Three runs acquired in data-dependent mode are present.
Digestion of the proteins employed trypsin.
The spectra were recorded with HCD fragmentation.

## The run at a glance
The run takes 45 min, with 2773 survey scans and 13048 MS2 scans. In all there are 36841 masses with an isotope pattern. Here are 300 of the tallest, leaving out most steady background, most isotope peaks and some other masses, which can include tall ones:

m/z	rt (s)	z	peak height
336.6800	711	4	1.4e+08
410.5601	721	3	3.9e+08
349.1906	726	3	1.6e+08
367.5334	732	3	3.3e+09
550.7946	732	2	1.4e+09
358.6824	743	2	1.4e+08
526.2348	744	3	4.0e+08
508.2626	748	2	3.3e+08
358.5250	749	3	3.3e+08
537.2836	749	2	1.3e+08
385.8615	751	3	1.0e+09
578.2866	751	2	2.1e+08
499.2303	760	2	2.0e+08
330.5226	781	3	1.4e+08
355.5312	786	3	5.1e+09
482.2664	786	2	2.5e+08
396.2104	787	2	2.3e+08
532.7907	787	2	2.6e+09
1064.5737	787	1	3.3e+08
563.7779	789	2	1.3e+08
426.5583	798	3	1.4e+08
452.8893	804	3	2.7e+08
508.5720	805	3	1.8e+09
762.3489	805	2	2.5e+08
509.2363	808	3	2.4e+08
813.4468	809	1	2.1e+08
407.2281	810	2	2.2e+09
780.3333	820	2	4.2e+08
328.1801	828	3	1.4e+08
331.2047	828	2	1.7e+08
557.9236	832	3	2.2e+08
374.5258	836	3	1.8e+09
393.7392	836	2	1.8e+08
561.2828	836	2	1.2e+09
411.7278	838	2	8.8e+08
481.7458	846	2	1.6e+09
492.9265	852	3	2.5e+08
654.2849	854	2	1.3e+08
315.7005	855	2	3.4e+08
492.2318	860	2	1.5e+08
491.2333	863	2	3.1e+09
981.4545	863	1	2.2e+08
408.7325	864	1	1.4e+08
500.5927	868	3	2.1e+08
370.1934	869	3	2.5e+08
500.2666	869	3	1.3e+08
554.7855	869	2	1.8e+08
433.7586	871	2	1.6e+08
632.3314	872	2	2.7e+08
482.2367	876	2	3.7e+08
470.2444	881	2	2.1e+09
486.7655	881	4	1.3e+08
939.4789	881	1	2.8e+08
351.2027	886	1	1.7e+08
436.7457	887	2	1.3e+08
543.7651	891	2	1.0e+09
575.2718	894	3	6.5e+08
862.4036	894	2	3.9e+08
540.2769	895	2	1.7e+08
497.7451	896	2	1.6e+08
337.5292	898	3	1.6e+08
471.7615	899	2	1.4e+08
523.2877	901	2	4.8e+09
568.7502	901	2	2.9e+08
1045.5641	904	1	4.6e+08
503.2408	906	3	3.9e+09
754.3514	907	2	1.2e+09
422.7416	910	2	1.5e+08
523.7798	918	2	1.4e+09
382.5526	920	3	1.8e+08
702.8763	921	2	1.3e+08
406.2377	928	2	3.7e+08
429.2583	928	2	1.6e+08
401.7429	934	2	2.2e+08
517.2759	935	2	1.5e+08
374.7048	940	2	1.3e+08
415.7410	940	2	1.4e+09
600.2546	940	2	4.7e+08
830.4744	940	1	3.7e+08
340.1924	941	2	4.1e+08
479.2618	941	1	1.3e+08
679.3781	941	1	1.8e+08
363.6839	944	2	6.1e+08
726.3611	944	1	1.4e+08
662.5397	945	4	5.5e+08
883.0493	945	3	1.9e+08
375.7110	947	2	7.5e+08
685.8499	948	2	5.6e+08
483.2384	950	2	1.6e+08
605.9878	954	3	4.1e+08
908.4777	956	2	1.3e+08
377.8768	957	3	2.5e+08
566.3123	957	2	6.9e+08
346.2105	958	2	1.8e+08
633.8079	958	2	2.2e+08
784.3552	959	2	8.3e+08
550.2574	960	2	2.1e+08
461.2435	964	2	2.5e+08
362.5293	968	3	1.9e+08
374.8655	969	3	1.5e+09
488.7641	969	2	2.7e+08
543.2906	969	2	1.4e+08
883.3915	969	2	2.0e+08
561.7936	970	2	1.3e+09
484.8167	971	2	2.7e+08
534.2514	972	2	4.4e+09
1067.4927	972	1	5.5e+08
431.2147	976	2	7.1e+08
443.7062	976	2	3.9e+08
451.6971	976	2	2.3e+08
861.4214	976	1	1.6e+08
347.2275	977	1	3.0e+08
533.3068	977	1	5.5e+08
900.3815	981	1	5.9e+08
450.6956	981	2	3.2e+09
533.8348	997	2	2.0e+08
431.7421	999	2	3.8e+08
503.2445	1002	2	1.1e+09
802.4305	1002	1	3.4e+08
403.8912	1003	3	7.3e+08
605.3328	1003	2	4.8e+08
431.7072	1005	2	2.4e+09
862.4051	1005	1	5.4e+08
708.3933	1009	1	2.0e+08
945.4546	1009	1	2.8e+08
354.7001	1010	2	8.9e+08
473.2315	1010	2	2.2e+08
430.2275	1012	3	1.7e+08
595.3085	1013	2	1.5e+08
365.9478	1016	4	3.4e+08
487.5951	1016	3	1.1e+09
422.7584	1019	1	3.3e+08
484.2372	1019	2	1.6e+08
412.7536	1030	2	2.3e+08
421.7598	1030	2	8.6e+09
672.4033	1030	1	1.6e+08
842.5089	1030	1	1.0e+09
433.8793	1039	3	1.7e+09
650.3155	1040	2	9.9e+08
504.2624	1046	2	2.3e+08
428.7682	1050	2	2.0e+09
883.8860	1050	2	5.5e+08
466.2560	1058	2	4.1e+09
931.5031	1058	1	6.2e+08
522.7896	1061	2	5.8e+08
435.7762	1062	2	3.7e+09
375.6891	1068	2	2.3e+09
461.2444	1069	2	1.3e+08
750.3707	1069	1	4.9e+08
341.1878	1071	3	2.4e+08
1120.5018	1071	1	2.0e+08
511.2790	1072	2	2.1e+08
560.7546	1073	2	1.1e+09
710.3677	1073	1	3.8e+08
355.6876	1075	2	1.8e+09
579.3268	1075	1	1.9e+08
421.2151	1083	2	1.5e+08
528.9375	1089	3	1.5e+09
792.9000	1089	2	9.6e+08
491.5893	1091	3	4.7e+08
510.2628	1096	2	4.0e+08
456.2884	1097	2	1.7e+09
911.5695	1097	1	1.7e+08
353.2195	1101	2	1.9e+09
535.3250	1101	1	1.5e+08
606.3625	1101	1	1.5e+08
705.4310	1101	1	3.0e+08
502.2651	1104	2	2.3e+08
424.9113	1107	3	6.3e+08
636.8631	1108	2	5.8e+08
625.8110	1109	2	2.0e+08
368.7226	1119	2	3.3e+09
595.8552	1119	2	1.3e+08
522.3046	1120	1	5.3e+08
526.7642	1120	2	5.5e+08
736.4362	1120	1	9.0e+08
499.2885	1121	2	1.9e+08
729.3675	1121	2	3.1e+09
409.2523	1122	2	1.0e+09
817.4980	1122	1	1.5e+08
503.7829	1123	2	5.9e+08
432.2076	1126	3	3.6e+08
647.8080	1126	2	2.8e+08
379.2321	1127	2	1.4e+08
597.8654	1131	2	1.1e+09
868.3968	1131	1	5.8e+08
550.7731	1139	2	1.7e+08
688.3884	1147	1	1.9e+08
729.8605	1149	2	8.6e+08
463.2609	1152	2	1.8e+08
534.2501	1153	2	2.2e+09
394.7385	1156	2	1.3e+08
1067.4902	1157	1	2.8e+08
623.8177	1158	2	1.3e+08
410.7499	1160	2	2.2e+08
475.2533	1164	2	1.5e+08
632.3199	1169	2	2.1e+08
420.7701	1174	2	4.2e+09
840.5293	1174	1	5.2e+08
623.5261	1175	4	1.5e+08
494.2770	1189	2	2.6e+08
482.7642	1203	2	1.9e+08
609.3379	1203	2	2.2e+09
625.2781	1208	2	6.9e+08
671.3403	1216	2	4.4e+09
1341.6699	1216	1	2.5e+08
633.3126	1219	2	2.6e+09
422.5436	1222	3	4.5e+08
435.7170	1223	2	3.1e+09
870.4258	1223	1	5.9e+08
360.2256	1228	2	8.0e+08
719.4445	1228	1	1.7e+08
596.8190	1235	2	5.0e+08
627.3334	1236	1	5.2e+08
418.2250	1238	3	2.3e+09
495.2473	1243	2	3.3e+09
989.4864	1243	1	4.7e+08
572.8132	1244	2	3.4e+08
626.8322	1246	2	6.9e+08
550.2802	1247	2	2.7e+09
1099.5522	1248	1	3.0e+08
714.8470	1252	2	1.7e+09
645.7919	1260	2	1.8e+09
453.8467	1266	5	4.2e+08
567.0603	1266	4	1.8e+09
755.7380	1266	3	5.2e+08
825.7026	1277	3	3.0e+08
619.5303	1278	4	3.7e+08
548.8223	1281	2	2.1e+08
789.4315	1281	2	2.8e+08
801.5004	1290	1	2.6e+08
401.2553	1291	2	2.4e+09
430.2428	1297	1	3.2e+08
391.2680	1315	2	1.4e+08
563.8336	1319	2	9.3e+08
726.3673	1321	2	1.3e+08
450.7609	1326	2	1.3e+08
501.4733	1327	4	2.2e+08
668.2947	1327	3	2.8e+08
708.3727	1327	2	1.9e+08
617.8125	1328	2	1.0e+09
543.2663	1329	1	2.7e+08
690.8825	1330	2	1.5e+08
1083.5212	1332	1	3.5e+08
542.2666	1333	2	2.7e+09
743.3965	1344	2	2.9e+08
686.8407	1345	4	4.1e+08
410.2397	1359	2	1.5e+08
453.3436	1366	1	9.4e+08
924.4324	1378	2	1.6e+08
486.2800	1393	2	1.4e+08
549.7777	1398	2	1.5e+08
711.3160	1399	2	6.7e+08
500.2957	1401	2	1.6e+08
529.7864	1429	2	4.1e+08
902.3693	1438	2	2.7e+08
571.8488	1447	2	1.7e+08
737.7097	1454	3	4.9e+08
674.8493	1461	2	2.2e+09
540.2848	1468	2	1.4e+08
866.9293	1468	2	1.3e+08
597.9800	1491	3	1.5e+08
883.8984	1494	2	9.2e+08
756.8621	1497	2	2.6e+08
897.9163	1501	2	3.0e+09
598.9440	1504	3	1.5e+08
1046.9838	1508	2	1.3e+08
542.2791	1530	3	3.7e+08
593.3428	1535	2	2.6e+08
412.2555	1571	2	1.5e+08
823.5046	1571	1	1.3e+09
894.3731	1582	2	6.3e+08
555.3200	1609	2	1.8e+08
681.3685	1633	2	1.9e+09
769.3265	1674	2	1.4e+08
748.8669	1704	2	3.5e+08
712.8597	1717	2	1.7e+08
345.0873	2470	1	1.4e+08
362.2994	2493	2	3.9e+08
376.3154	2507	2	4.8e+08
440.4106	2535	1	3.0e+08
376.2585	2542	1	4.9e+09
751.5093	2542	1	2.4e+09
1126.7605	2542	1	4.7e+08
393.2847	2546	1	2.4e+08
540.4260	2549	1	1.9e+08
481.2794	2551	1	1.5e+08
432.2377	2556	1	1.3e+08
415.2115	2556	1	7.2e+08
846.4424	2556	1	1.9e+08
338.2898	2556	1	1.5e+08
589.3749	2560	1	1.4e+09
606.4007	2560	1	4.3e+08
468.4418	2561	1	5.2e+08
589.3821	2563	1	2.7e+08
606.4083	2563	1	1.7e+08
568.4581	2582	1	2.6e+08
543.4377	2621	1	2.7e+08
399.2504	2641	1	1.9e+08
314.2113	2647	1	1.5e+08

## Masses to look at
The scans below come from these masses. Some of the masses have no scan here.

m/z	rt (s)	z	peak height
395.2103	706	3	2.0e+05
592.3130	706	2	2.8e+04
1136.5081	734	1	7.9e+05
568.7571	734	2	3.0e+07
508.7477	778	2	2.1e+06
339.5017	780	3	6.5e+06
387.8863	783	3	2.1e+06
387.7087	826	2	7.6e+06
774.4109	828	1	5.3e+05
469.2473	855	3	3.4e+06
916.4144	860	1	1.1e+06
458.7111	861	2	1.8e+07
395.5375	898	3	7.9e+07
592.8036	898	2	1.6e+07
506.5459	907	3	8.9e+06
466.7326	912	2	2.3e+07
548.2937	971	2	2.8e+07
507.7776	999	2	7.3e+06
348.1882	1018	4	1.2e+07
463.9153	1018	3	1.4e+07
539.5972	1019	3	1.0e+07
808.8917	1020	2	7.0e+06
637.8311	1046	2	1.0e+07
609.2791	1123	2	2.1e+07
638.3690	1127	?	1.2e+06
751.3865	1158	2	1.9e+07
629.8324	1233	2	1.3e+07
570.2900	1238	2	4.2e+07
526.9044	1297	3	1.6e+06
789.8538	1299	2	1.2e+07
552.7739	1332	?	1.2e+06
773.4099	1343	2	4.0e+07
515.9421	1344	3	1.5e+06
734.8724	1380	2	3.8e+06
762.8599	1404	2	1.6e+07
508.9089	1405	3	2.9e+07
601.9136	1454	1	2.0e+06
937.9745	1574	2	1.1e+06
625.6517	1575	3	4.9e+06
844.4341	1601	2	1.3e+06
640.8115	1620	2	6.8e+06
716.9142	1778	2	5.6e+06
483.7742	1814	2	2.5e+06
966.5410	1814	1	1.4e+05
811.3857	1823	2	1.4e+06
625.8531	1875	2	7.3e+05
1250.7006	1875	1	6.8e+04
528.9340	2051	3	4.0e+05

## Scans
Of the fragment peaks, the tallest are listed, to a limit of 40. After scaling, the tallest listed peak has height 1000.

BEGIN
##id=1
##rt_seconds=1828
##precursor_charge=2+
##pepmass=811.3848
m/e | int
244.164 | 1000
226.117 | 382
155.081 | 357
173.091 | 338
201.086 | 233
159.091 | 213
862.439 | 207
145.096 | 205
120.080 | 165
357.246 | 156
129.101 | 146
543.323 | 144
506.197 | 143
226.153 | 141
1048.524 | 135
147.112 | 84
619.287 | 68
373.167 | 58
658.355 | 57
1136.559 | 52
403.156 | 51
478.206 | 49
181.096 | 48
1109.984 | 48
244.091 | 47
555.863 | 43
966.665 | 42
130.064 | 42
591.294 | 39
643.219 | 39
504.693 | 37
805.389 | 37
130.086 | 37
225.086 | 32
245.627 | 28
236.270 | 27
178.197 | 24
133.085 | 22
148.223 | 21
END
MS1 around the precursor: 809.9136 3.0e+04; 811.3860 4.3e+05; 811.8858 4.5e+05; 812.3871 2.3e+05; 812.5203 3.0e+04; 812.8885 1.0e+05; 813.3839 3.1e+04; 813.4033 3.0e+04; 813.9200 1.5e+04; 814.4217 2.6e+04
Rank 1: ATAENSWGFDWLPK
P(correct): 99%
Runners-up: nothing close
Peak identities: y2 at 244.164; b3-H2O at 226.117; b2-H2O at 155.081; b2 at 173.091; internal AE at 201.086; imm. W at 159.091; y7 at 862.439; a2 at 145.096; imm. F at 120.080; y3 at 357.246; y1-H2O at 129.101; y4 at 543.323; internal WGFD at 506.197; y2-H2O at 226.153; y8 at 1048.524; y1 at 147.112; b4 at 373.167; y5 at 658.355; internal SWGF at 478.206; internal EN at 244.091; y1-NH3 at 130.086

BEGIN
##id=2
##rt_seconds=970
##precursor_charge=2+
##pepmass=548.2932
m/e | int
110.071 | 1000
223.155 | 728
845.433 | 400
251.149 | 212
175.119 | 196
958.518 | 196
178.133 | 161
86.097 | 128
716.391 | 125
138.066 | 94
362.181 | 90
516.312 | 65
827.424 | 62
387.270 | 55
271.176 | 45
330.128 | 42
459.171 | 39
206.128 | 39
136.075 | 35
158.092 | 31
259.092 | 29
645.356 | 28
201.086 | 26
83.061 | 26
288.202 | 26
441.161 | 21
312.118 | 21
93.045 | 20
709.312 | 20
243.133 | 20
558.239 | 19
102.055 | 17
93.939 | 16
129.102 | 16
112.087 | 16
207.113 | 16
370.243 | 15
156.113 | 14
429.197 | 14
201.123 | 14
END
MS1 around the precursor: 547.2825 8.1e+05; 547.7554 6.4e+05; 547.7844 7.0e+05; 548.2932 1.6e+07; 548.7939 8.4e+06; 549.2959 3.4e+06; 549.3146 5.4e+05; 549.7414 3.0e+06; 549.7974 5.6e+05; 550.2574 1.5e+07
Rank 1: HIEAEEVLR
P(correct): 99%
Runners-up: nothing close
Peak identities: imm. H at 110.071; a2 at 223.155; y7 at 845.433; b2 at 251.149; y1 at 175.119; y8 at 958.518; imm. L/I at 86.097; y6 at 716.391; b3-H2O at 362.181; y4 at 516.312; y7-H2O at 827.424; y3 at 387.270; y2-NH3 at 271.176; internal EAE at 330.128; internal EAEE at 459.171; y1-NH3 at 158.092; internal EE at 259.092; y5 at 645.356; internal EA at 201.086; y2 at 288.202; internal EAE-H2O at 312.118; b6 at 709.312; internal IE at 243.133; imm. E at 102.055; imm. R-NH3 at 112.087; y3-NH3 at 370.243; internal AEEV at 429.197

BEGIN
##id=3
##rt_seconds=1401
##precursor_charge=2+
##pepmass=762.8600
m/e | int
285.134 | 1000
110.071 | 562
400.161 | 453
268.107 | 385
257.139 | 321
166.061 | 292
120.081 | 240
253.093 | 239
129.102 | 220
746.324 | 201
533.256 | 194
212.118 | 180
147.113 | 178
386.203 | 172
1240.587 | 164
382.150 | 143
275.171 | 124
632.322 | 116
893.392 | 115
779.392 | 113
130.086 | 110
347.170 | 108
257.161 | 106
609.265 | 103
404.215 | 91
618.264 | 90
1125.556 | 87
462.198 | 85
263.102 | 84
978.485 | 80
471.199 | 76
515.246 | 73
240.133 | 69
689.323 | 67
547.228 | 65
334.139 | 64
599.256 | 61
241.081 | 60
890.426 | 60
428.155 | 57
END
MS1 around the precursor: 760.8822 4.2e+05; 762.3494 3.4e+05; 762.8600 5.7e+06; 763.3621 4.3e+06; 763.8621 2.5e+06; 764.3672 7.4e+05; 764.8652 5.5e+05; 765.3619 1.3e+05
Rank 1: FHDFAQFVEEQK
P(correct): 99%
Runners-up: nothing close
Peak identities: b2 at 285.134; imm. H at 110.071; b3 at 400.161; a2 at 257.139; imm. F at 120.081; internal HD at 253.093; y1-H2O at 129.102; b6 at 746.324; y4 at 533.256; y1 at 147.113; y3-H2O at 386.203; y10 at 1240.587; b3-H2O at 382.150; y2 at 275.171; y5 at 632.322; b7 at 893.392; y6 at 779.392; y1-NH3 at 130.086; internal FAQ at 347.170; y2-H2O at 257.161; y3 at 404.215; b5 at 618.264; y9 at 1125.556; internal DFAQ at 462.198; internal DF at 263.102; y8 at 978.485; internal HDFA at 471.199; y4-H2O at 515.246; y11++ at 689.323; b4 at 547.228; internal DFA at 334.139; y7-NH3 at 890.426

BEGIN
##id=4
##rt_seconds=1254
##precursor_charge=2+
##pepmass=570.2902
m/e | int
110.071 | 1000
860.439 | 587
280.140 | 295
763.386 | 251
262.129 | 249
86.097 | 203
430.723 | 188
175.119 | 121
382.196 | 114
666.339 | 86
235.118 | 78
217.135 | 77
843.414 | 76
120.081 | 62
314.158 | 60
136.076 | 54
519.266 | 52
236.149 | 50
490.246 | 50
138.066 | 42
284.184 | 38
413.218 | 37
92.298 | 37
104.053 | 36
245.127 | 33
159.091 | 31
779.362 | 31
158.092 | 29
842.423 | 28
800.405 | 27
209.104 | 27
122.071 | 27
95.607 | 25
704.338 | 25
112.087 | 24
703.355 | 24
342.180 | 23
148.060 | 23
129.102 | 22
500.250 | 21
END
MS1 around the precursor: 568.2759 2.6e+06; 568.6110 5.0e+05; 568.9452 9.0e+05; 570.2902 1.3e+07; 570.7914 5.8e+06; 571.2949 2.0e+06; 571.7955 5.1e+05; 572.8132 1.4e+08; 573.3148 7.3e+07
Rank 1: AAHPPFASWR
P(correct): 99%
Runners-up: nothing close
Peak identities: imm. H at 110.071; y7 at 860.439; b3 at 280.140; y6 at 763.386; b3-H2O at 262.129; y7++ at 430.723; y1 at 175.119; y6++ at 382.196; y5 at 666.339; internal HP at 235.118; internal PF-CO at 217.135; y7-NH3 at 843.414; imm. F at 120.081; y4 at 519.266; y8-H2O++ at 490.246; internal PPFA at 413.218; internal PF at 245.127; imm. W at 159.091; y1-NH3 at 158.092; y7-H2O at 842.423; internal AH at 209.104; imm. R-NH3 at 112.087; internal PPF at 342.180; internal PPFAS at 500.250

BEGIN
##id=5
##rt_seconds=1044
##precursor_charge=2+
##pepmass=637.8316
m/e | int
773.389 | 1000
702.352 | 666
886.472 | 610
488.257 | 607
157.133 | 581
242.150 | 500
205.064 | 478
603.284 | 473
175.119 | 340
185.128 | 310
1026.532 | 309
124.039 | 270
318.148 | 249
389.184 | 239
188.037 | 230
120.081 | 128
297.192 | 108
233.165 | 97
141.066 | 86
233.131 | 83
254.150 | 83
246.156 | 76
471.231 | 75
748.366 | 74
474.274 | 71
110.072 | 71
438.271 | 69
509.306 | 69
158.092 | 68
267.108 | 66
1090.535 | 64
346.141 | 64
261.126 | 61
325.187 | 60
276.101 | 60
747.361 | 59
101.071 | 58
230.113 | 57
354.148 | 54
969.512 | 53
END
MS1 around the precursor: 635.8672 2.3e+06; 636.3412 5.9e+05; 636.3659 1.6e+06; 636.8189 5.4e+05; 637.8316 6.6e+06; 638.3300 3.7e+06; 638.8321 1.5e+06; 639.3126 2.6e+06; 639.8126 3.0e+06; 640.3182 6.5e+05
Rank 1: ALGM[+15.9949]LAVDNQAR
P(correct): 99%
Runners-up: nothing close
Peak identities: y7 at 773.389; y6 at 702.352; y8 at 886.472; y4 at 488.257; a2 at 157.133; b3 at 242.150; internal GM[+15.9949] at 205.064; y5 at 603.284; y1 at 175.119; b2 at 185.128; y10-CH4SO at 1026.532; internal LGM[+15.9949] at 318.148; b4 at 389.184; internal M[+15.9949]L-CO at 233.131; y2 at 246.156; y4-NH3 at 471.231; b5-CH4SO at 438.271; b6-CH4SO at 509.306; y1-NH3 at 158.092; y10 at 1090.535; internal M[+15.9949]L at 261.126; b4-CH4SO at 325.187; imm. Q at 101.071; y9-CH4SO at 969.512

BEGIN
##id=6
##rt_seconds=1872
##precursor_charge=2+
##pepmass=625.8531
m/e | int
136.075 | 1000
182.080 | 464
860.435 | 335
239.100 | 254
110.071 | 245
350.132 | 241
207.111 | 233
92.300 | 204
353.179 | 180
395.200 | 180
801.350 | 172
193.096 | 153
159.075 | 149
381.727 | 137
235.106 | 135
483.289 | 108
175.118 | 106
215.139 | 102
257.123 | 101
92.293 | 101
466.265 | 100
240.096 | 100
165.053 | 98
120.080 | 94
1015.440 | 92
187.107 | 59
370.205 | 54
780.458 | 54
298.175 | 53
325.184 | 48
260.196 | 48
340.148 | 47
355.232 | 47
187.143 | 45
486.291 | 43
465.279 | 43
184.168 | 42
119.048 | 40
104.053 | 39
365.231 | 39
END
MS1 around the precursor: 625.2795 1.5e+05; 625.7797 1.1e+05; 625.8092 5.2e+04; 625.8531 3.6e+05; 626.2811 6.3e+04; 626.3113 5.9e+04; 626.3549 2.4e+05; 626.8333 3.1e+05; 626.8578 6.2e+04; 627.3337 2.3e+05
Rank 1: QQLLLTTLTGY
P(correct): 99%
Runners-up: nothing close
Peak identities: imm. Y at 136.075; y1 at 182.080; y2 at 239.100; b3-NH3 at 353.179; internal TG at 159.075; b4 at 483.289; internal LT at 215.139; b2 at 257.123; b4-NH3 at 466.265; b2-NH3 at 240.096; b3 at 370.205; b7-H2O at 780.458; y3 at 340.148; internal QLL at 355.232; internal LT-CO at 187.143; b4-H2O at 465.279

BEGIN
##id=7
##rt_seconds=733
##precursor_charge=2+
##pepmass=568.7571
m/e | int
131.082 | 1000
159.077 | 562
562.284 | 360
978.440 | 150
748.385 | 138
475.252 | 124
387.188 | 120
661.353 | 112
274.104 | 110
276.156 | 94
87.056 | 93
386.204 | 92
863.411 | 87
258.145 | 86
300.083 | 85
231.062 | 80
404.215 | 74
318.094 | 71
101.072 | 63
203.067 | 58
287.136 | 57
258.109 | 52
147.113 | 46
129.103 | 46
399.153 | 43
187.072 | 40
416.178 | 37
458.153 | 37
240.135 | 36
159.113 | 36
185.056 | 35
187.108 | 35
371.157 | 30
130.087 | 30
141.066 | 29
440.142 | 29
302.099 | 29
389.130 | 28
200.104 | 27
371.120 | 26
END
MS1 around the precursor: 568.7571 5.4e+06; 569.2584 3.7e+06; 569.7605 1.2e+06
Rank 1: SADDSVSAQEK
P(correct): 99%
Runners-up: nothing close
Peak identities: a2 at 131.082; b2 at 159.077; y5 at 562.284; y9 at 978.440; y7 at 748.385; y4 at 475.252; y3-NH3 at 387.188; y6 at 661.353; b3 at 274.104; y2 at 276.156; y3-H2O at 386.204; y8 at 863.411; y2-H2O at 258.145; internal DDS-H2O at 300.083; internal DD at 231.062; y3 at 404.215; internal DDS at 318.094; imm. Q at 101.072; internal DS at 203.067; internal SAQ at 287.136; internal QE at 258.109; y1 at 147.113; y1-H2O at 129.103; internal AD at 187.072; internal SAQE at 416.178; b5-H2O at 458.153; internal SV-CO at 159.113; internal DS-H2O at 185.056; internal SV at 187.108; y1-NH3 at 130.087; b2-H2O at 141.066; internal ADD at 302.099; b4 at 389.130; internal AQ at 200.104; b4-H2O at 371.120

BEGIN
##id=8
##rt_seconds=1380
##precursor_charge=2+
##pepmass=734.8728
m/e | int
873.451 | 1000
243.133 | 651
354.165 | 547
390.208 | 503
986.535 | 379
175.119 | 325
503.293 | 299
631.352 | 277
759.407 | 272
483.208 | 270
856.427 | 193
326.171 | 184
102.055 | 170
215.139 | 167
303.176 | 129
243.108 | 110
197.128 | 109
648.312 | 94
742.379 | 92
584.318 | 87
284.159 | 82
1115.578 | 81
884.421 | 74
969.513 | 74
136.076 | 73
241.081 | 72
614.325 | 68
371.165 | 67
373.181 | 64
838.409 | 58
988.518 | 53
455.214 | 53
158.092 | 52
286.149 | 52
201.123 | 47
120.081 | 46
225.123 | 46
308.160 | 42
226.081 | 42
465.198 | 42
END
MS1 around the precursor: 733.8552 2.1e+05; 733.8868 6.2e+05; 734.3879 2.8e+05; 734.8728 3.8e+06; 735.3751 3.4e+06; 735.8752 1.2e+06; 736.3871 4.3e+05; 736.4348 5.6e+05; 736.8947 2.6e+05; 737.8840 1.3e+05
Rank 1: [-17.0265]-QELEINQQLSQR
P(correct): 99%
Runners-up: nothing close
Peak identities: y7 at 873.451; internal EL at 243.133; b3 at 354.165; y3 at 390.208; y8 at 986.535; y1 at 175.119; y4 at 503.293; y5 at 631.352; y6 at 759.407; b4 at 483.208; y7-NH3 at 856.427; a3 at 326.171; imm. E at 102.055; internal EL-CO at 215.139; y2 at 303.176; internal NQ at 243.108; y6-NH3 at 742.379; y9 at 1115.578; y8-NH3 at 969.513; b2 at 241.081; y5-NH3 at 614.325; internal NQQ at 371.165; y3-NH3 at 373.181; a4 at 455.214; y1-NH3 at 158.092; y2-NH3 at 286.149; internal LS at 201.123; internal EL-H2O at 225.123; b4-H2O at 465.198

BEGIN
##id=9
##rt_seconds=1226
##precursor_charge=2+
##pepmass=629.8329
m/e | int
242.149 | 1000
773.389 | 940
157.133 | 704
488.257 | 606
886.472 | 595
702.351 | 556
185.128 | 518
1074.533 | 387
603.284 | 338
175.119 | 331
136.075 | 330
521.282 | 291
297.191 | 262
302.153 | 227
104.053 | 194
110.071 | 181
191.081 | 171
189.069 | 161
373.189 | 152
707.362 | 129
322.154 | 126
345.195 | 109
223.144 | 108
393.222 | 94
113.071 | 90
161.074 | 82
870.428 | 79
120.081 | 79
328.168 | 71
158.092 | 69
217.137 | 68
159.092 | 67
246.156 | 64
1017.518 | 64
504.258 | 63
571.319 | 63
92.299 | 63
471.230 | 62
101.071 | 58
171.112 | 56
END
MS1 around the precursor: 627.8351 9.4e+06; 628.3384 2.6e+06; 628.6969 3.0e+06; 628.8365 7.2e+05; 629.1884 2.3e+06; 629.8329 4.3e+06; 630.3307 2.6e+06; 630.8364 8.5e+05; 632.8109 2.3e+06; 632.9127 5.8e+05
Against scan 5, this peptide measures about 16.00 Da lighter. The peaks in common include scan 5's b3, y1, y2, y4, y5, y6, y7 and y8. Moved by the same mass: that scan's b4 to 373.189, y10 to 1074.533.
Rank 1: ALGMLAVDNQAR
P(correct): 99%
Runners-up: nothing close
Peak identities: b3 at 242.149; y7 at 773.389; a2 at 157.133; y4 at 488.257; y8 at 886.472; y6 at 702.351; b2 at 185.128; y10 at 1074.533; y5 at 603.284; y1 at 175.119; internal LGM at 302.153; imm. M at 104.053; internal GM at 189.069; b4 at 373.189; a4 at 345.195; internal GM-CO at 161.074; y1-NH3 at 158.092; y2 at 246.156; y9 at 1017.518; y4-NH3 at 471.230; imm. Q at 101.071; internal LG at 171.112

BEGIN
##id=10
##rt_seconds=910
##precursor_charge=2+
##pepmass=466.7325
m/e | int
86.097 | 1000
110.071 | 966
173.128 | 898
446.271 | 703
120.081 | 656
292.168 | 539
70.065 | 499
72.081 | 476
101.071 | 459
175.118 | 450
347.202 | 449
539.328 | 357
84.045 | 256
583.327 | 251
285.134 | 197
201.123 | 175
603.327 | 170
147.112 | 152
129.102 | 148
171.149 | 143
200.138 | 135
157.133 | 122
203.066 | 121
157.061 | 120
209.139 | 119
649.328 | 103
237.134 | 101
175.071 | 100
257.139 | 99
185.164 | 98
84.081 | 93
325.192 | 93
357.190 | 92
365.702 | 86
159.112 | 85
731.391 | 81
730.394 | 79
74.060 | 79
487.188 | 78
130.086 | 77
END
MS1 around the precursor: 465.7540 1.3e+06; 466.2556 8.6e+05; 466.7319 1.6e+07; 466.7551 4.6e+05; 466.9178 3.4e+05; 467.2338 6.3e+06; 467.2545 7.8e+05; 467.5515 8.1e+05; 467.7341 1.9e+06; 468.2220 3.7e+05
Rank 1: SDFHVATR
P(correct): 98%
Runners-up: nothing close
Peak identities: imm. H at 110.071; y4 at 446.271; imm. F at 120.081; y5++ at 292.168; imm. V at 72.081; y1 at 175.118; y3 at 347.202; y5 at 583.327; internal FH at 285.134; b2 at 203.066; internal HV-CO at 209.139; internal HV at 237.134; a2 at 175.071; internal FH-CO at 257.139; y6-NH3++ at 357.190; y6++ at 365.702; y6 at 730.394; imm. T at 74.060; b4 at 487.188

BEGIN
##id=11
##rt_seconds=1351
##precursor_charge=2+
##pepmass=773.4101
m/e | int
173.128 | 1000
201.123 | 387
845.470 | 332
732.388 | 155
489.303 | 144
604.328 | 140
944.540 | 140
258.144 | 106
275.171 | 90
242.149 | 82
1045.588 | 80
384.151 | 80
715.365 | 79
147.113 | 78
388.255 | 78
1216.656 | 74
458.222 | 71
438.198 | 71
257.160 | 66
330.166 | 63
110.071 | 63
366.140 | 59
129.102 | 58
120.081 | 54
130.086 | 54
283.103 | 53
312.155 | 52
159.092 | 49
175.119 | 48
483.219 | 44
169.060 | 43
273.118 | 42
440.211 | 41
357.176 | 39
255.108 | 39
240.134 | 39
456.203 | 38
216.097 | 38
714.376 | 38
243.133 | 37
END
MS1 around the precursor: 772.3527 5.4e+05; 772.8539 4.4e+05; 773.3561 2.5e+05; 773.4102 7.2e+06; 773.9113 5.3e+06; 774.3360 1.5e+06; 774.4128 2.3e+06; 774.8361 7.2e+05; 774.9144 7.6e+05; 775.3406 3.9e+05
Rank 1: SLEGNTVLQDTLQK
P(correct): 99%
Runners-up: nothing close
Peak identities: a2 at 173.128; b2 at 201.123; y7 at 845.470; y6 at 732.388; y4 at 489.303; y5 at 604.328; y8 at 944.540; y2-NH3 at 258.144; y2 at 275.171; internal LQ at 242.149; y9 at 1045.588; y6-NH3 at 715.365; y1 at 147.113; y3 at 388.255; y11 at 1216.656; internal LQDT at 458.222; y2-H2O at 257.160; b3 at 330.166; y1-H2O at 129.102; y1-NH3 at 130.086; b3-H2O at 312.155; b5-H2O at 483.219; internal GNT at 273.118; internal LQD at 357.176; internal GNT-H2O at 255.108; internal NT at 216.097; y6-H2O at 714.376; internal LE at 243.133

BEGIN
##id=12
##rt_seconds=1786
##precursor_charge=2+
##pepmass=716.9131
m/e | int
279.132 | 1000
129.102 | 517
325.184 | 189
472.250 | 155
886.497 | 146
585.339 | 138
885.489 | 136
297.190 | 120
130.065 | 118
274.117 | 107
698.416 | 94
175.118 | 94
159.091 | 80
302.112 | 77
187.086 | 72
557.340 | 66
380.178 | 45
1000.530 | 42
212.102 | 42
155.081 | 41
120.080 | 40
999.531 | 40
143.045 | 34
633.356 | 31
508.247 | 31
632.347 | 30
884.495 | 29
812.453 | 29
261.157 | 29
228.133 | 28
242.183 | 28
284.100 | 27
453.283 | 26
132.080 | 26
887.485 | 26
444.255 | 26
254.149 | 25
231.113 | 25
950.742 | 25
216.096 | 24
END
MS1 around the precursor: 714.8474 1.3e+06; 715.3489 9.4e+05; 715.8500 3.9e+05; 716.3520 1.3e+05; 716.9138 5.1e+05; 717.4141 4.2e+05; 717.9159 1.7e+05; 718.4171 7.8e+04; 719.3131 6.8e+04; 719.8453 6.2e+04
Rank 1: LKPGGIFLLNTPY
P(correct): 35%
Runners-up: nothing close
Peak identities: y2 at 279.132; internal PGGIFL at 585.339; y3 at 380.178; internal PGG at 212.102; imm. F at 120.080; internal GGI at 228.133; b2 at 242.183; b5 at 453.283

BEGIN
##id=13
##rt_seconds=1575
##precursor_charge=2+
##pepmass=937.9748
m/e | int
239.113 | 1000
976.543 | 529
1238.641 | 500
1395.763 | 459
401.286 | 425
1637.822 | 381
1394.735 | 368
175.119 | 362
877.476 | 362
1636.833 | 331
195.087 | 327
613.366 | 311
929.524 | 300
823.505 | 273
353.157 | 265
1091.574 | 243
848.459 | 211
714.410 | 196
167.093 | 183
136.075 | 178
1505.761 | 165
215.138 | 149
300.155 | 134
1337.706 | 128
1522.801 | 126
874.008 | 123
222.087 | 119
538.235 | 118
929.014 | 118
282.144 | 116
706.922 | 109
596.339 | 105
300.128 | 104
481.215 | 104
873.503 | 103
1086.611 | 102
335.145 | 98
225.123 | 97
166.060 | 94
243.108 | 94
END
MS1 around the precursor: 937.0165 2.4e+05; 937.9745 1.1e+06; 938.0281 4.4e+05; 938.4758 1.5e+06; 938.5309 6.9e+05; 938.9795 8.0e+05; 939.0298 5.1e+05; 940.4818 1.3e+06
Rank 1: THNQGVFDVYTPDILR
P(correct): 99%
Runners-up: nothing close
Peak identities: b2 at 239.113; y8 at 976.543; y10 at 1238.641; y3 at 401.286; y12 at 1394.735; y1 at 175.119; y7 at 877.476; y14 at 1636.833; y5 at 613.366; b3 at 353.157; y9 at 1091.574; y6 at 714.410; imm. Y at 136.075; y13-NH3 at 1505.761; y11 at 1337.706; y13 at 1522.801; b5 at 538.235; y5-NH3 at 596.339; internal NQG at 300.128; b4 at 481.215; b3-H2O at 335.145; internal NQ at 243.108

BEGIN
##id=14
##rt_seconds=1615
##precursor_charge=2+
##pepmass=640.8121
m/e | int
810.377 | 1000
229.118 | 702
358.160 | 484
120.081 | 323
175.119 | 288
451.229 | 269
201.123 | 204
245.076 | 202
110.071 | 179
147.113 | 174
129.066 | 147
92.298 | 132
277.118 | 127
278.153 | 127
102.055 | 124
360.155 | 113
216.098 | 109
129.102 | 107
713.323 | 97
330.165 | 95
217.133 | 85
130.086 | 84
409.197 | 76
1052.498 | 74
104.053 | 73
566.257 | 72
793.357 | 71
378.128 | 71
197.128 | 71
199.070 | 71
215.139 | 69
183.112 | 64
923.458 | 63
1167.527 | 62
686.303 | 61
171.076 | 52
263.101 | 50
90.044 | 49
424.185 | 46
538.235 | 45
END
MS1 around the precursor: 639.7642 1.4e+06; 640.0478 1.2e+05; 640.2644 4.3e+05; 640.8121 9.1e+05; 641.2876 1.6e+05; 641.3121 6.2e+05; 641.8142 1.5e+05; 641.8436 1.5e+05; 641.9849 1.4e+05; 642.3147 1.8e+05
Rank 1: IDEIPFDFER
P(correct): 99%
Runners-up: nothing close
Peak identities: y6 at 810.377; b2 at 229.118; b3 at 358.160; imm. F at 120.081; y1 at 175.119; y3 at 451.229; a2 at 201.123; internal DE at 245.076; internal FE at 277.118; imm. E at 102.055; internal PFD at 360.155; y5 at 713.323; a3 at 330.165; y8 at 1052.498; y4 at 566.257; y6-NH3 at 793.357; y7 at 923.458; y9 at 1167.527; internal FD at 263.101

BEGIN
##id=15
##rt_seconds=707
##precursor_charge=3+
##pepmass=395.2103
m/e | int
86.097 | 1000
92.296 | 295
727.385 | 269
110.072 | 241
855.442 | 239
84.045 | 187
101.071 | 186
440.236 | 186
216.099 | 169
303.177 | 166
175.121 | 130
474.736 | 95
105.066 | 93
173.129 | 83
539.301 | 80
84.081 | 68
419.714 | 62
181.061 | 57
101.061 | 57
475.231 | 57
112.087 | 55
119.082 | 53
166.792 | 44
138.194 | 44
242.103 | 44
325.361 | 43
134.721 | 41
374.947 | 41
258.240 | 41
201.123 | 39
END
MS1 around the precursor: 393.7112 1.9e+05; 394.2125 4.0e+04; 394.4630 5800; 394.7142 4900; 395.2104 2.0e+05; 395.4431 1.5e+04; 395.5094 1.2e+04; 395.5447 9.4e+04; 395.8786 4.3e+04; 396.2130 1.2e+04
Rank 1: LSQQSTVHQR
P(correct): 99%
Runners-up: nothing close
Peak identities: imm. L/I at 86.097; y6 at 727.385; imm. H at 110.072; y7 at 855.442; imm. Q-NH3 at 84.045; imm. Q at 101.071; y3 at 440.236; internal SQ at 216.099; y2 at 303.177; y1 at 175.121; a2 at 173.129; y4 at 539.301; y7-NH3++ at 419.714; imm. R-NH3 at 112.087; b2 at 201.123

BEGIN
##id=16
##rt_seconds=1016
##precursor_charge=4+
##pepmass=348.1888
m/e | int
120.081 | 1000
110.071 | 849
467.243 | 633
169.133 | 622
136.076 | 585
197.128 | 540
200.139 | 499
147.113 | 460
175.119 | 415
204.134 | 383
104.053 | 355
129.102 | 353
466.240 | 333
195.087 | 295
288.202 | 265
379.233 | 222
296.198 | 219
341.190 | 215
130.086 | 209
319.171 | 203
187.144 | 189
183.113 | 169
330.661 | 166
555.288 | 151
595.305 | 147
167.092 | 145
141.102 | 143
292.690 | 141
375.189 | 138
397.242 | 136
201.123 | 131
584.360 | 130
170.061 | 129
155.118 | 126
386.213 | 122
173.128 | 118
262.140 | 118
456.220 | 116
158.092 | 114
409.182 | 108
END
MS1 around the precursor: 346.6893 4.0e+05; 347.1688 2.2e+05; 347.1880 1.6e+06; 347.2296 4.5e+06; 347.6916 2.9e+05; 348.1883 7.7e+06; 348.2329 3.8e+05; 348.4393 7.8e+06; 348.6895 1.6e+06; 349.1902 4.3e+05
Rank 1: PVVTIMGHVDHGK
P(correct): 99%
Runners-up: nothing close
Peak identities: imm. H at 110.071; a2 at 169.133; b2 at 197.128; y1 at 147.113; y2 at 204.134; imm. M at 104.053; y1-H2O at 129.102; internal GH at 195.087; b4-H2O at 379.233; b3 at 296.198; y3 at 341.190; y1-NH3 at 130.086; internal VT-H2O at 183.113; y5 at 555.288; internal GH-CO at 167.092; y7++ at 375.189; b4 at 397.242; internal VT at 201.123; internal VT-CO at 173.128; y4 at 456.220; internal GHVD at 409.182

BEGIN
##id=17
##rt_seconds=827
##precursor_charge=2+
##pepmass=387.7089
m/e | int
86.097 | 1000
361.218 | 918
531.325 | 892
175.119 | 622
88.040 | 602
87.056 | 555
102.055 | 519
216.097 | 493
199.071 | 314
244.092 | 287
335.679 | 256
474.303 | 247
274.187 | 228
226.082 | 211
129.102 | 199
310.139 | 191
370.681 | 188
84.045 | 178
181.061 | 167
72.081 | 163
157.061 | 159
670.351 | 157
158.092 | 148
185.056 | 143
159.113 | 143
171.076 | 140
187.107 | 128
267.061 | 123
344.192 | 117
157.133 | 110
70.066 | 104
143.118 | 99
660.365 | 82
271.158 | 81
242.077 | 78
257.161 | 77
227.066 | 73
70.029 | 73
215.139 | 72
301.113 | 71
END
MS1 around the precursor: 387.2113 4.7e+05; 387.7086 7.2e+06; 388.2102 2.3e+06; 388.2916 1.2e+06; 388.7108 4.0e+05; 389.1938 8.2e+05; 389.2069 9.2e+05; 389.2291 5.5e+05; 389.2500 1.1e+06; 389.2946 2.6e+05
Rank 1: NEGISVR
P(correct): 99%
Runners-up: nothing close
Peak identities: imm. L/I at 86.097; y3 at 361.218; y5 at 531.325; y1 at 175.119; a1 at 87.056; imm. E at 102.055; a2 at 216.097; b2 at 244.092; y4 at 474.303; y2 at 274.187; b2-H2O at 226.082; imm. E-H2O at 84.045; imm. V at 72.081; y1-NH3 at 158.092; internal SV-CO at 159.113; internal SV at 187.107; y3-NH3 at 344.192; y6 at 660.365; y2-NH3 at 257.161; b2-NH3 at 227.066; b3 at 301.113

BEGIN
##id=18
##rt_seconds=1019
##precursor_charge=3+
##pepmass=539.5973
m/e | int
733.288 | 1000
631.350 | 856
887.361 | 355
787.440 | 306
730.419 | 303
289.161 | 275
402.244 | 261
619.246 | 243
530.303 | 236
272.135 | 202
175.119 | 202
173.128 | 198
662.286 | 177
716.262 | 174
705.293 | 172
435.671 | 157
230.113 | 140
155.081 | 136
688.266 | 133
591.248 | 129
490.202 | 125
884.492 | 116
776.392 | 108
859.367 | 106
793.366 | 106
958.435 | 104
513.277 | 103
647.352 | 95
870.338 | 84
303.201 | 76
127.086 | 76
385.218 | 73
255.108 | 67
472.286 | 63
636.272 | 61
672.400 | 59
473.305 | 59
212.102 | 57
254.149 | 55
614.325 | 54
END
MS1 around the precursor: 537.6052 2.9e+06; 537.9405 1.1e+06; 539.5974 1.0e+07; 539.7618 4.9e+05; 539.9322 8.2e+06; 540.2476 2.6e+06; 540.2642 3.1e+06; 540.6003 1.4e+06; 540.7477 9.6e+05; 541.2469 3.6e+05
Rank 1: RDW[+31.9898]ENPGVTQLNR
P(correct): 90%
Runners-up: nothing close
Peak identities: b5 at 733.288; y5 at 631.350; b7 at 887.361; y7 at 787.440; y6 at 730.419; y2 at 289.161; y3 at 402.244; b4 at 619.246; y4 at 530.303; b2 at 272.135; y1 at 175.119; b5-NH3 at 716.262; a5 at 705.293; b7-NH3++ at 435.671; internal TQ at 230.113; internal PG at 155.081; a4 at 591.248; b3 at 490.202; y8 at 884.492; a7 at 859.367; y4-NH3 at 513.277; b7-NH3 at 870.338; internal PG-CO at 127.086; y3-NH3 at 385.218; b2-NH3 at 255.108; internal NP at 212.102; internal PGV at 254.149; y5-NH3 at 614.325

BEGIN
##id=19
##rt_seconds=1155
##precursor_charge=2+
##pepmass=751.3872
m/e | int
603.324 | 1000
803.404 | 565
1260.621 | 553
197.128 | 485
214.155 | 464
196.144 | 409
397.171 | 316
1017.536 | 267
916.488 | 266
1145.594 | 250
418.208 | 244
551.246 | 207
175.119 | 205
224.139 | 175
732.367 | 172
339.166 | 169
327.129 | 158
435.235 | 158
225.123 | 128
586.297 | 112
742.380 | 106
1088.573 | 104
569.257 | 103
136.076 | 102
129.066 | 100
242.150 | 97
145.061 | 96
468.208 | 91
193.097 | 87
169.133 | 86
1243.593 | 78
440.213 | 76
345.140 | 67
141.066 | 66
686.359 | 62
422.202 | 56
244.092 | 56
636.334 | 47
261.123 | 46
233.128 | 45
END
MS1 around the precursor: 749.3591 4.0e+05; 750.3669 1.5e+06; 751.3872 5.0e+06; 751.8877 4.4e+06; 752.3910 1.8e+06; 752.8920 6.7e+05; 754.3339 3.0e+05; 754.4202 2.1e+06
Rank 1: QLN[+0.9840]GATIAEPAPYR
P(correct): 95%
Runners-up: nothing close
Peak identities: y5 at 603.324; y7 at 803.404; y12 at 1260.621; a2 at 214.155; b4-NH3 at 397.171; y9 at 1017.536; y8 at 916.488; y11 at 1145.594; y3-NH3 at 418.208; y1 at 175.119; b2-H2O at 224.139; y6 at 732.367; b3-H2O at 339.166; y3 at 435.235; b2-NH3 at 225.123; y5-NH3 at 586.297; precursor-H2O++ at 742.380; y10 at 1088.573; b6-NH3 at 569.257; imm. Y at 136.076; internal GA at 129.066; b2 at 242.150; b5-NH3 at 468.208; y12-NH3 at 1243.593; internal N[+0.9840]GAT at 345.140; internal N[+0.9840]GA at 244.092; internal PY at 261.123; internal PY-CO at 233.128

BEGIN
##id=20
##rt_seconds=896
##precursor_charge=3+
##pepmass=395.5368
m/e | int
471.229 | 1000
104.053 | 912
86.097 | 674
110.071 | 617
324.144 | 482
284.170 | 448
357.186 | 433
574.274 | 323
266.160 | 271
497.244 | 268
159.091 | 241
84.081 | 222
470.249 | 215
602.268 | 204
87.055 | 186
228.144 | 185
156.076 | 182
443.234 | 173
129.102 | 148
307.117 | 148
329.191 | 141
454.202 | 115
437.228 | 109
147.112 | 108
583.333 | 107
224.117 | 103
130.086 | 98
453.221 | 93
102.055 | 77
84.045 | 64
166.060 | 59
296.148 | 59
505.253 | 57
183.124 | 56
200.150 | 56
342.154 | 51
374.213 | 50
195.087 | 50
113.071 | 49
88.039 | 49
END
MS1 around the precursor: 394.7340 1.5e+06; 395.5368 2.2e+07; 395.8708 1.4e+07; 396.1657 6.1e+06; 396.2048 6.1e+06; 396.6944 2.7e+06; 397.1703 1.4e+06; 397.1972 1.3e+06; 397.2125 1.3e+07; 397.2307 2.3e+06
Rank 1: RAENMLWHK
P(correct): 99%
Runners-up: nothing close
Peak identities: b4 at 471.229; imm. M at 104.053; imm. L/I at 86.097; imm. H at 110.071; internal WH at 324.144; y2 at 284.170; b3 at 357.186; a5 at 574.274; y2-H2O at 266.160; imm. W at 159.091; imm. K-NH3 at 84.081; y3 at 470.249; b5 at 602.268; imm. N at 87.055; b2 at 228.144; a4 at 443.234; y1-H2O at 129.102; a3 at 329.191; b4-NH3 at 454.202; internal LWH at 437.228; y1 at 147.112; y4 at 583.333; y1-NH3 at 130.086; b4-H2O at 453.221; imm. E at 102.055; imm. E-H2O at 84.045; internal WH-CO at 296.148; a2 at 200.150

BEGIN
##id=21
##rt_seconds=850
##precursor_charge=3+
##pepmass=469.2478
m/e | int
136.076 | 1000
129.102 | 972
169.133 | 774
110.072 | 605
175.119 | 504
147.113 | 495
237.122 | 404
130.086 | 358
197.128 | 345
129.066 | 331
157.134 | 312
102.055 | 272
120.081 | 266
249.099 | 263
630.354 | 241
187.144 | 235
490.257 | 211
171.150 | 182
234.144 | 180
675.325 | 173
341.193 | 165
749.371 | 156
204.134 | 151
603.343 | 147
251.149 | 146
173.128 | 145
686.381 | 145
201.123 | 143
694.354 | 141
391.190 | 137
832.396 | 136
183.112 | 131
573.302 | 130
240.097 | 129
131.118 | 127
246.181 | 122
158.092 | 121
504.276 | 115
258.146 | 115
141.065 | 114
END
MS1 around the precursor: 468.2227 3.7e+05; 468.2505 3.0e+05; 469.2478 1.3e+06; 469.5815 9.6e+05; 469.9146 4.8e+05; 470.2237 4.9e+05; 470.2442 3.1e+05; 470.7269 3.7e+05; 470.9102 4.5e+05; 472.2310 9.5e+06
Against scan 16, this peptide measures about 16.00 Da heavier. The peaks in common include scan 16's b2, y1, y2 and y3.
Rank 1: PVVTIM[+15.9949]GHVDHGK
P(correct): 65%
Runners-up: nothing close
Peak identities: y1-H2O at 129.102; a2 at 169.133; imm. H at 110.072; y1 at 147.113; y1-NH3 at 130.086; b2 at 197.128; y6-NH3 at 675.325; y3 at 341.193; y7 at 749.371; y2 at 204.134

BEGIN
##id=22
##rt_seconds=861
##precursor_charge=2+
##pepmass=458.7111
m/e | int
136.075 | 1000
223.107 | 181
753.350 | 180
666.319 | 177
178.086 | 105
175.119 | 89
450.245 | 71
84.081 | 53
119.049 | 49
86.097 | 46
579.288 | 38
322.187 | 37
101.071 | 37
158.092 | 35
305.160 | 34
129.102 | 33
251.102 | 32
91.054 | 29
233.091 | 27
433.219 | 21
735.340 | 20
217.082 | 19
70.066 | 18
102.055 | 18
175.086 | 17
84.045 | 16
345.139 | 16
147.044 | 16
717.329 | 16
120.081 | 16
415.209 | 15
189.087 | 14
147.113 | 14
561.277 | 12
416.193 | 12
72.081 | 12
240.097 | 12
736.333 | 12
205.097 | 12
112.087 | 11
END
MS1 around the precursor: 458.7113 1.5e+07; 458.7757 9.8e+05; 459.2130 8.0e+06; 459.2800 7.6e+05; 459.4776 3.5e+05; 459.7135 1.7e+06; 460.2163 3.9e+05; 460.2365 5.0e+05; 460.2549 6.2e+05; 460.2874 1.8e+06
Rank 1: YSSEQFR
P(correct): 99%
Runners-up: nothing close
Peak identities: imm. Y at 136.075; a2 at 223.107; y6 at 753.350; y5 at 666.319; y1 at 175.119; y3 at 450.245; y4 at 579.288; y2 at 322.187; imm. Q at 101.071; y1-NH3 at 158.092; y2-NH3 at 305.160; b2 at 251.102; b2-H2O at 233.091; y3-NH3 at 433.219; y6-H2O at 735.340; internal SE at 217.082; imm. E at 102.055; imm. E-H2O at 84.045; internal SEQ at 345.139; imm. F at 120.081; internal SE-CO at 189.087; y4-H2O at 561.277; imm. R-NH3 at 112.087

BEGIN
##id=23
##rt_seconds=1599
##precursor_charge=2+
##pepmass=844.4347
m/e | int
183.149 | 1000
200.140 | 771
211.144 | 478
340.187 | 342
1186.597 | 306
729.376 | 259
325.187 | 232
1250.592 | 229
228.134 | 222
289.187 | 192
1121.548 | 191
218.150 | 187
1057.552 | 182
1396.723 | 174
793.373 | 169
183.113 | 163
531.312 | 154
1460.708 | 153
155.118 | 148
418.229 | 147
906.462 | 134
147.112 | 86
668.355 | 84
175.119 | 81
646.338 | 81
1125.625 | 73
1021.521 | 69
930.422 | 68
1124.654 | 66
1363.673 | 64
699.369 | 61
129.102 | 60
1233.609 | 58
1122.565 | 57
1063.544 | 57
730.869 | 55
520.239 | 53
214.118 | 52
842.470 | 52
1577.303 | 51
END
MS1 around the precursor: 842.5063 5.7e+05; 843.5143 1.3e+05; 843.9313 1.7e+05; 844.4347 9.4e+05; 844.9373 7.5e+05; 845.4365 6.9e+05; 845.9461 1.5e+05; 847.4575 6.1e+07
Rank 1: NLPIETNIM[+15.9949]DLEAAK
P(correct): 99%
Runners-up: nothing close
Peak identities: internal LP-CO at 183.149; a2 at 200.140; internal LP at 211.144; internal PIE at 340.187; y11-CH4SO at 1186.597; y7-CH4SO at 729.376; b3 at 325.187; y11 at 1250.592; b2 at 228.134; y3 at 289.187; y10 at 1121.548; y2 at 218.150; y10-CH4SO at 1057.552; y13-CH4SO at 1396.723; y7 at 793.373; y5 at 531.312; y4 at 418.229; y8 at 906.462; y1 at 147.112; b6 at 668.355; y6 at 646.338; y12 at 1363.673; y1-H2O at 129.102; y13++ at 730.869

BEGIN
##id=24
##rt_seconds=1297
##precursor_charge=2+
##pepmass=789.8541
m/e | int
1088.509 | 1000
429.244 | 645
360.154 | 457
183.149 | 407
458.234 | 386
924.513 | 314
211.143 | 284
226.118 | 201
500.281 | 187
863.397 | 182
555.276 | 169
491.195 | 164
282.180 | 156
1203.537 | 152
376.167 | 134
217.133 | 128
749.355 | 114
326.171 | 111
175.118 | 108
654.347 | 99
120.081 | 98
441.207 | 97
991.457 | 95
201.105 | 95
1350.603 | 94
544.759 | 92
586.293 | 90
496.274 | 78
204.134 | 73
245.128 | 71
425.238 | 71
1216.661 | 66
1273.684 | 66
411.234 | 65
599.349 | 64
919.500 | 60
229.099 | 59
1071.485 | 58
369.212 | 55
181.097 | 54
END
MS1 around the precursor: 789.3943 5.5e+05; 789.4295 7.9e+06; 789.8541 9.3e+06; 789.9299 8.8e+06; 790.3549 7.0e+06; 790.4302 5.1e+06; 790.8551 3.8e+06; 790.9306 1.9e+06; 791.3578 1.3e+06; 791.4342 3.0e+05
Rank 1: MPFDPQNYQPGER
P(correct): 99%
Runners-up: nothing close
Peak identities: y9 at 1088.509; internal PFD at 360.154; y4 at 458.234; internal PQ at 226.118; y7 at 863.397; b4 at 491.195; y10 at 1203.537; b3 at 376.167; internal PF-CO at 217.133; y6 at 749.355; y1 at 175.118; imm. F at 120.081; y4-NH3 at 441.207; y8 at 991.457; a2 at 201.105; y11 at 1350.603; y9++ at 544.759; y5 at 586.293; internal PF at 245.128; b2 at 229.099; y9-NH3 at 1071.485

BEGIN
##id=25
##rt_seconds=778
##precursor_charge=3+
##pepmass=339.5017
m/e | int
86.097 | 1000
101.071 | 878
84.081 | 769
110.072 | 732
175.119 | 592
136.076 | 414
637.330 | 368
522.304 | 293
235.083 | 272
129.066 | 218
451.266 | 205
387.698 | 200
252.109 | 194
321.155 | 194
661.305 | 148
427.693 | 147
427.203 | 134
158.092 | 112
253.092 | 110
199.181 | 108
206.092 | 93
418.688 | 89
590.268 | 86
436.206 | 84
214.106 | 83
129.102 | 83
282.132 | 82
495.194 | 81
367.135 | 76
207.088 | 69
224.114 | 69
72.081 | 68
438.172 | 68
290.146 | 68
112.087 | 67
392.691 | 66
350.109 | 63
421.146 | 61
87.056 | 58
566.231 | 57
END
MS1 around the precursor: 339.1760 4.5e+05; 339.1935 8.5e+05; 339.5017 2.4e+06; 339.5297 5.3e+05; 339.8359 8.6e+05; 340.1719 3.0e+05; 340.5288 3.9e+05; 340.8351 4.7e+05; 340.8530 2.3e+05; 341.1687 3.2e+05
Rank 1: GANHDALYR
P(correct): 99%
Runners-up: nothing close
Peak identities: imm. L/I at 86.097; a2 at 101.071; imm. H at 110.072; y1 at 175.119; imm. Y at 136.076; y5 at 637.330; y4 at 522.304; b2 at 129.066; y3 at 451.266; y6++ at 387.698; internal NH at 252.109; y2-NH3 at 321.155; b7-H2O at 661.305; y1-NH3 at 158.092; internal HD at 253.092; y7-NH3++ at 436.206; b5 at 495.194; internal NHD at 367.135; internal NH-CO at 224.114; internal ANHD at 438.172; imm. R-NH3 at 112.087; imm. N at 87.056; b6 at 566.231

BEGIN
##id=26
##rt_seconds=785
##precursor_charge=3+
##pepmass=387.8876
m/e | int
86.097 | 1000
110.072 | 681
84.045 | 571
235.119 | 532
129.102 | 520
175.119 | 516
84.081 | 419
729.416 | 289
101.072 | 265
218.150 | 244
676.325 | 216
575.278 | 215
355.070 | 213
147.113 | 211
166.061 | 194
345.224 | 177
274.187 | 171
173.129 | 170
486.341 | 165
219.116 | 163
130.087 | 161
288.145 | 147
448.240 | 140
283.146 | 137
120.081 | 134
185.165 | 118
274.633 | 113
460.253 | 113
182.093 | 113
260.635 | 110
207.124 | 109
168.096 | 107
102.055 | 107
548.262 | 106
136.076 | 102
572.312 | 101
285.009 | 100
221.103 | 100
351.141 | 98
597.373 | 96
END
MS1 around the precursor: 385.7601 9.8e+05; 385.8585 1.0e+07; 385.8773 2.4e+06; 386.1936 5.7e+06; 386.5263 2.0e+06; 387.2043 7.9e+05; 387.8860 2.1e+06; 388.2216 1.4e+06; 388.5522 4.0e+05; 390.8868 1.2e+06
Rank 1: PQHGQQVLVR
P(correct): 98%
Runners-up: nothing close
Peak identities: imm. L/I at 86.097; imm. H at 110.072; imm. Q-NH3 at 84.045; y1 at 175.119; imm. Q at 101.072; b6 at 676.325; y2 at 274.187; y4 at 486.341; b5++ at 274.633; b3++ at 182.093; b5 at 548.262; y5-NH3 at 597.373

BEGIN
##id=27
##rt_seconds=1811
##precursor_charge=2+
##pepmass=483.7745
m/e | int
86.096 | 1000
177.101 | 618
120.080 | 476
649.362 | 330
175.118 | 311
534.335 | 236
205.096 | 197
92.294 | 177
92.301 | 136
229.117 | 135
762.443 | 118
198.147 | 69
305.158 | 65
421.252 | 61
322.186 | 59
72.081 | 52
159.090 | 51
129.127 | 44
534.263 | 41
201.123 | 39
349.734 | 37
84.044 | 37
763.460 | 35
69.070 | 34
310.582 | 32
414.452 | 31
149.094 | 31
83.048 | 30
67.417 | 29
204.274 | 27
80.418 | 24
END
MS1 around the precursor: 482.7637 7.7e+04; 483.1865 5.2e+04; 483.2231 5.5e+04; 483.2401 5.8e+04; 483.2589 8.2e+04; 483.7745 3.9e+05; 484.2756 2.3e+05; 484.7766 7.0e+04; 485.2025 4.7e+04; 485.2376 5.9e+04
Rank 1: GFIDLVFR
P(correct): 99%
Runners-up: nothing close
Peak identities: imm. L/I at 86.096; a2 at 177.101; imm. F at 120.080; y5 at 649.362; y1 at 175.118; y4 at 534.335; b2 at 205.096; internal ID at 229.117; y6 at 762.443; y2-NH3 at 305.158; y3 at 421.252; y2 at 322.186; imm. V at 72.081; internal ID-CO at 201.123

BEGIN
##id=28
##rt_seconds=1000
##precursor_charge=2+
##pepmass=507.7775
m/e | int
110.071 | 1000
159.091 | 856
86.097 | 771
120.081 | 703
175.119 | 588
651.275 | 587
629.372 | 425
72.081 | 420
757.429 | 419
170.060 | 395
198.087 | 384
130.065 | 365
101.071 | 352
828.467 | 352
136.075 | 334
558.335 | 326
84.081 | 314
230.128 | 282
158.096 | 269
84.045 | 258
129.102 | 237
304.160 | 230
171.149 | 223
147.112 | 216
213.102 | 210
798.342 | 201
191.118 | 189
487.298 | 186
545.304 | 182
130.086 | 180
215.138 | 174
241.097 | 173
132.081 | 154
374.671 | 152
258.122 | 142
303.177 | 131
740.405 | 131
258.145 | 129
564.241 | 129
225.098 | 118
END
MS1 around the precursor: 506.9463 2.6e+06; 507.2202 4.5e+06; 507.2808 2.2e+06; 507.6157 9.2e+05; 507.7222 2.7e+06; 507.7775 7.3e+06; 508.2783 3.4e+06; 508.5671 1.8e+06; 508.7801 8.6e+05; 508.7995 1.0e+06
Rank 1: WAQAAALQR
P(correct): 99%
Runners-up: nothing close
Peak identities: imm. W at 159.091; imm. L/I at 86.097; y1 at 175.119; y6 at 629.372; y7 at 757.429; imm. Q at 101.071; y8 at 828.467; y5 at 558.335; a2 at 230.128; imm. Q-NH3 at 84.045; y4 at 487.298; b2 at 258.122; y2 at 303.177; y7-NH3 at 740.405

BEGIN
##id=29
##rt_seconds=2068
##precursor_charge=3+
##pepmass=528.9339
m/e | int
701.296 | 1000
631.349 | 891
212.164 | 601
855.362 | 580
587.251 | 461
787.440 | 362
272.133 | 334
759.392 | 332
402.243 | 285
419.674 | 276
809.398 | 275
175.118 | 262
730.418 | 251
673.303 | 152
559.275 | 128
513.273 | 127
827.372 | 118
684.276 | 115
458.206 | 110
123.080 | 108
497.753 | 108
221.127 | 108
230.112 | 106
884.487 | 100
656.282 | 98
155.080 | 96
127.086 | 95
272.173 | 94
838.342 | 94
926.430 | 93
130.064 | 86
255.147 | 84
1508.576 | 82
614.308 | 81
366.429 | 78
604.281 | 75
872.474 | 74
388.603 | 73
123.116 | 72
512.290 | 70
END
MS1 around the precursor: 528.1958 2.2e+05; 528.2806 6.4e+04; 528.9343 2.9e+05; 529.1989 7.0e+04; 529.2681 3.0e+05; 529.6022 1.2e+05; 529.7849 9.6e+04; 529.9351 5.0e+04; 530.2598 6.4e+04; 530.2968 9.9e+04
Relative to scan 18, the neutral mass is about 31.99 Da lighter. Recurring here: scan 18's b2, y1, y3, y5, y6, y7 and y8. Moved by the same mass: that scan's b3 to 458.206, b4 to 587.251, b5 to 701.296, b7 to 855.362.
Rank 1: RDWENPGVTQLNR
P(correct): 99%
Runners-up: nothing close
Peak identities: b5 at 701.296; y5 at 631.349; b7 at 855.362; b4 at 587.251; y7 at 787.440; b2 at 272.133; y3 at 402.243; b7-NH3++ at 419.674; y1 at 175.118; y6 at 730.418; a5 at 673.303; y4-NH3 at 513.273; a7 at 827.372; b5-NH3 at 684.276; b3 at 458.206; internal TQ at 230.112; y8 at 884.487; internal PG at 155.080; internal PG-CO at 127.086; b7-NH3 at 838.342; y4-H2O at 512.290

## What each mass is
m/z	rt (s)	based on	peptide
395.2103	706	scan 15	LSQQSTVHQR
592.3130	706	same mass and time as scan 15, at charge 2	LSQQSTVHQR
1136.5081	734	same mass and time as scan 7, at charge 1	SADDSVSAQEK
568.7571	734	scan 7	SADDSVSAQEK
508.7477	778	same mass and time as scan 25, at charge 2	GANHDALYR
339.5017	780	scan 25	GANHDALYR
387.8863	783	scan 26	PQHGQQVLVR
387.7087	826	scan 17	NEGISVR
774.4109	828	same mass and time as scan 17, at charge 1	NEGISVR
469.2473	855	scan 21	PVVTIM[+15.9949]GHVDHGK (uncertain)
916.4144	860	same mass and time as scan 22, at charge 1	YSSEQFR
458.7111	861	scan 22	YSSEQFR
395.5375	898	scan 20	RAENMLWHK
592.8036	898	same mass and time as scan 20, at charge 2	RAENMLWHK
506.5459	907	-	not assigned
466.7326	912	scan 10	SDFHVATR
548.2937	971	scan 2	HIEAEEVLR
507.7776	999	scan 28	WAQAAALQR
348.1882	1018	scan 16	PVVTIMGHVDHGK
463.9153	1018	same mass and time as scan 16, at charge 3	PVVTIMGHVDHGK
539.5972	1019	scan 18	RDW[+31.9898]ENPGVTQLNR
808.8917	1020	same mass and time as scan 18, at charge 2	RDW[+31.9898]ENPGVTQLNR
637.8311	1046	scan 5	ALGM[+15.9949]LAVDNQAR
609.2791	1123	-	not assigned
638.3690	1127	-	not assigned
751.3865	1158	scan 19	QLN[+0.9840]GATIAEPAPYR
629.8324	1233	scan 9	ALGMLAVDNQAR
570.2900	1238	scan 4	AAHPPFASWR
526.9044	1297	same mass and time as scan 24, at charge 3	MPFDPQNYQPGER
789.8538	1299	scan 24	MPFDPQNYQPGER
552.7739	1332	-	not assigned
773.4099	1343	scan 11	SLEGNTVLQDTLQK
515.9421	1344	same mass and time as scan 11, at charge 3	SLEGNTVLQDTLQK
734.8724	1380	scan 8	[-17.0265]-QELEINQQLSQR
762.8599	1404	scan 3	FHDFAQFVEEQK
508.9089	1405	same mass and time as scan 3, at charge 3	FHDFAQFVEEQK
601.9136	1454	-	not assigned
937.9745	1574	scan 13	THNQGVFDVYTPDILR
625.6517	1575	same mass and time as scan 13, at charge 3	THNQGVFDVYTPDILR
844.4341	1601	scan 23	NLPIETNIM[+15.9949]DLEAAK
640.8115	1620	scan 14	IDEIPFDFER
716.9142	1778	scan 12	LKPGGIFLLNTPY (only a guess)
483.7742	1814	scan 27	GFIDLVFR
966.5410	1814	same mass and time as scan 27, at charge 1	GFIDLVFR
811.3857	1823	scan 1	ATAENSWGFDWLPK
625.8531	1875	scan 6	QQLLLTTLTGY
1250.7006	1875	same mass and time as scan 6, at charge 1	QQLLLTTLTGY
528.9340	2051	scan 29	RDWENPGVTQLNR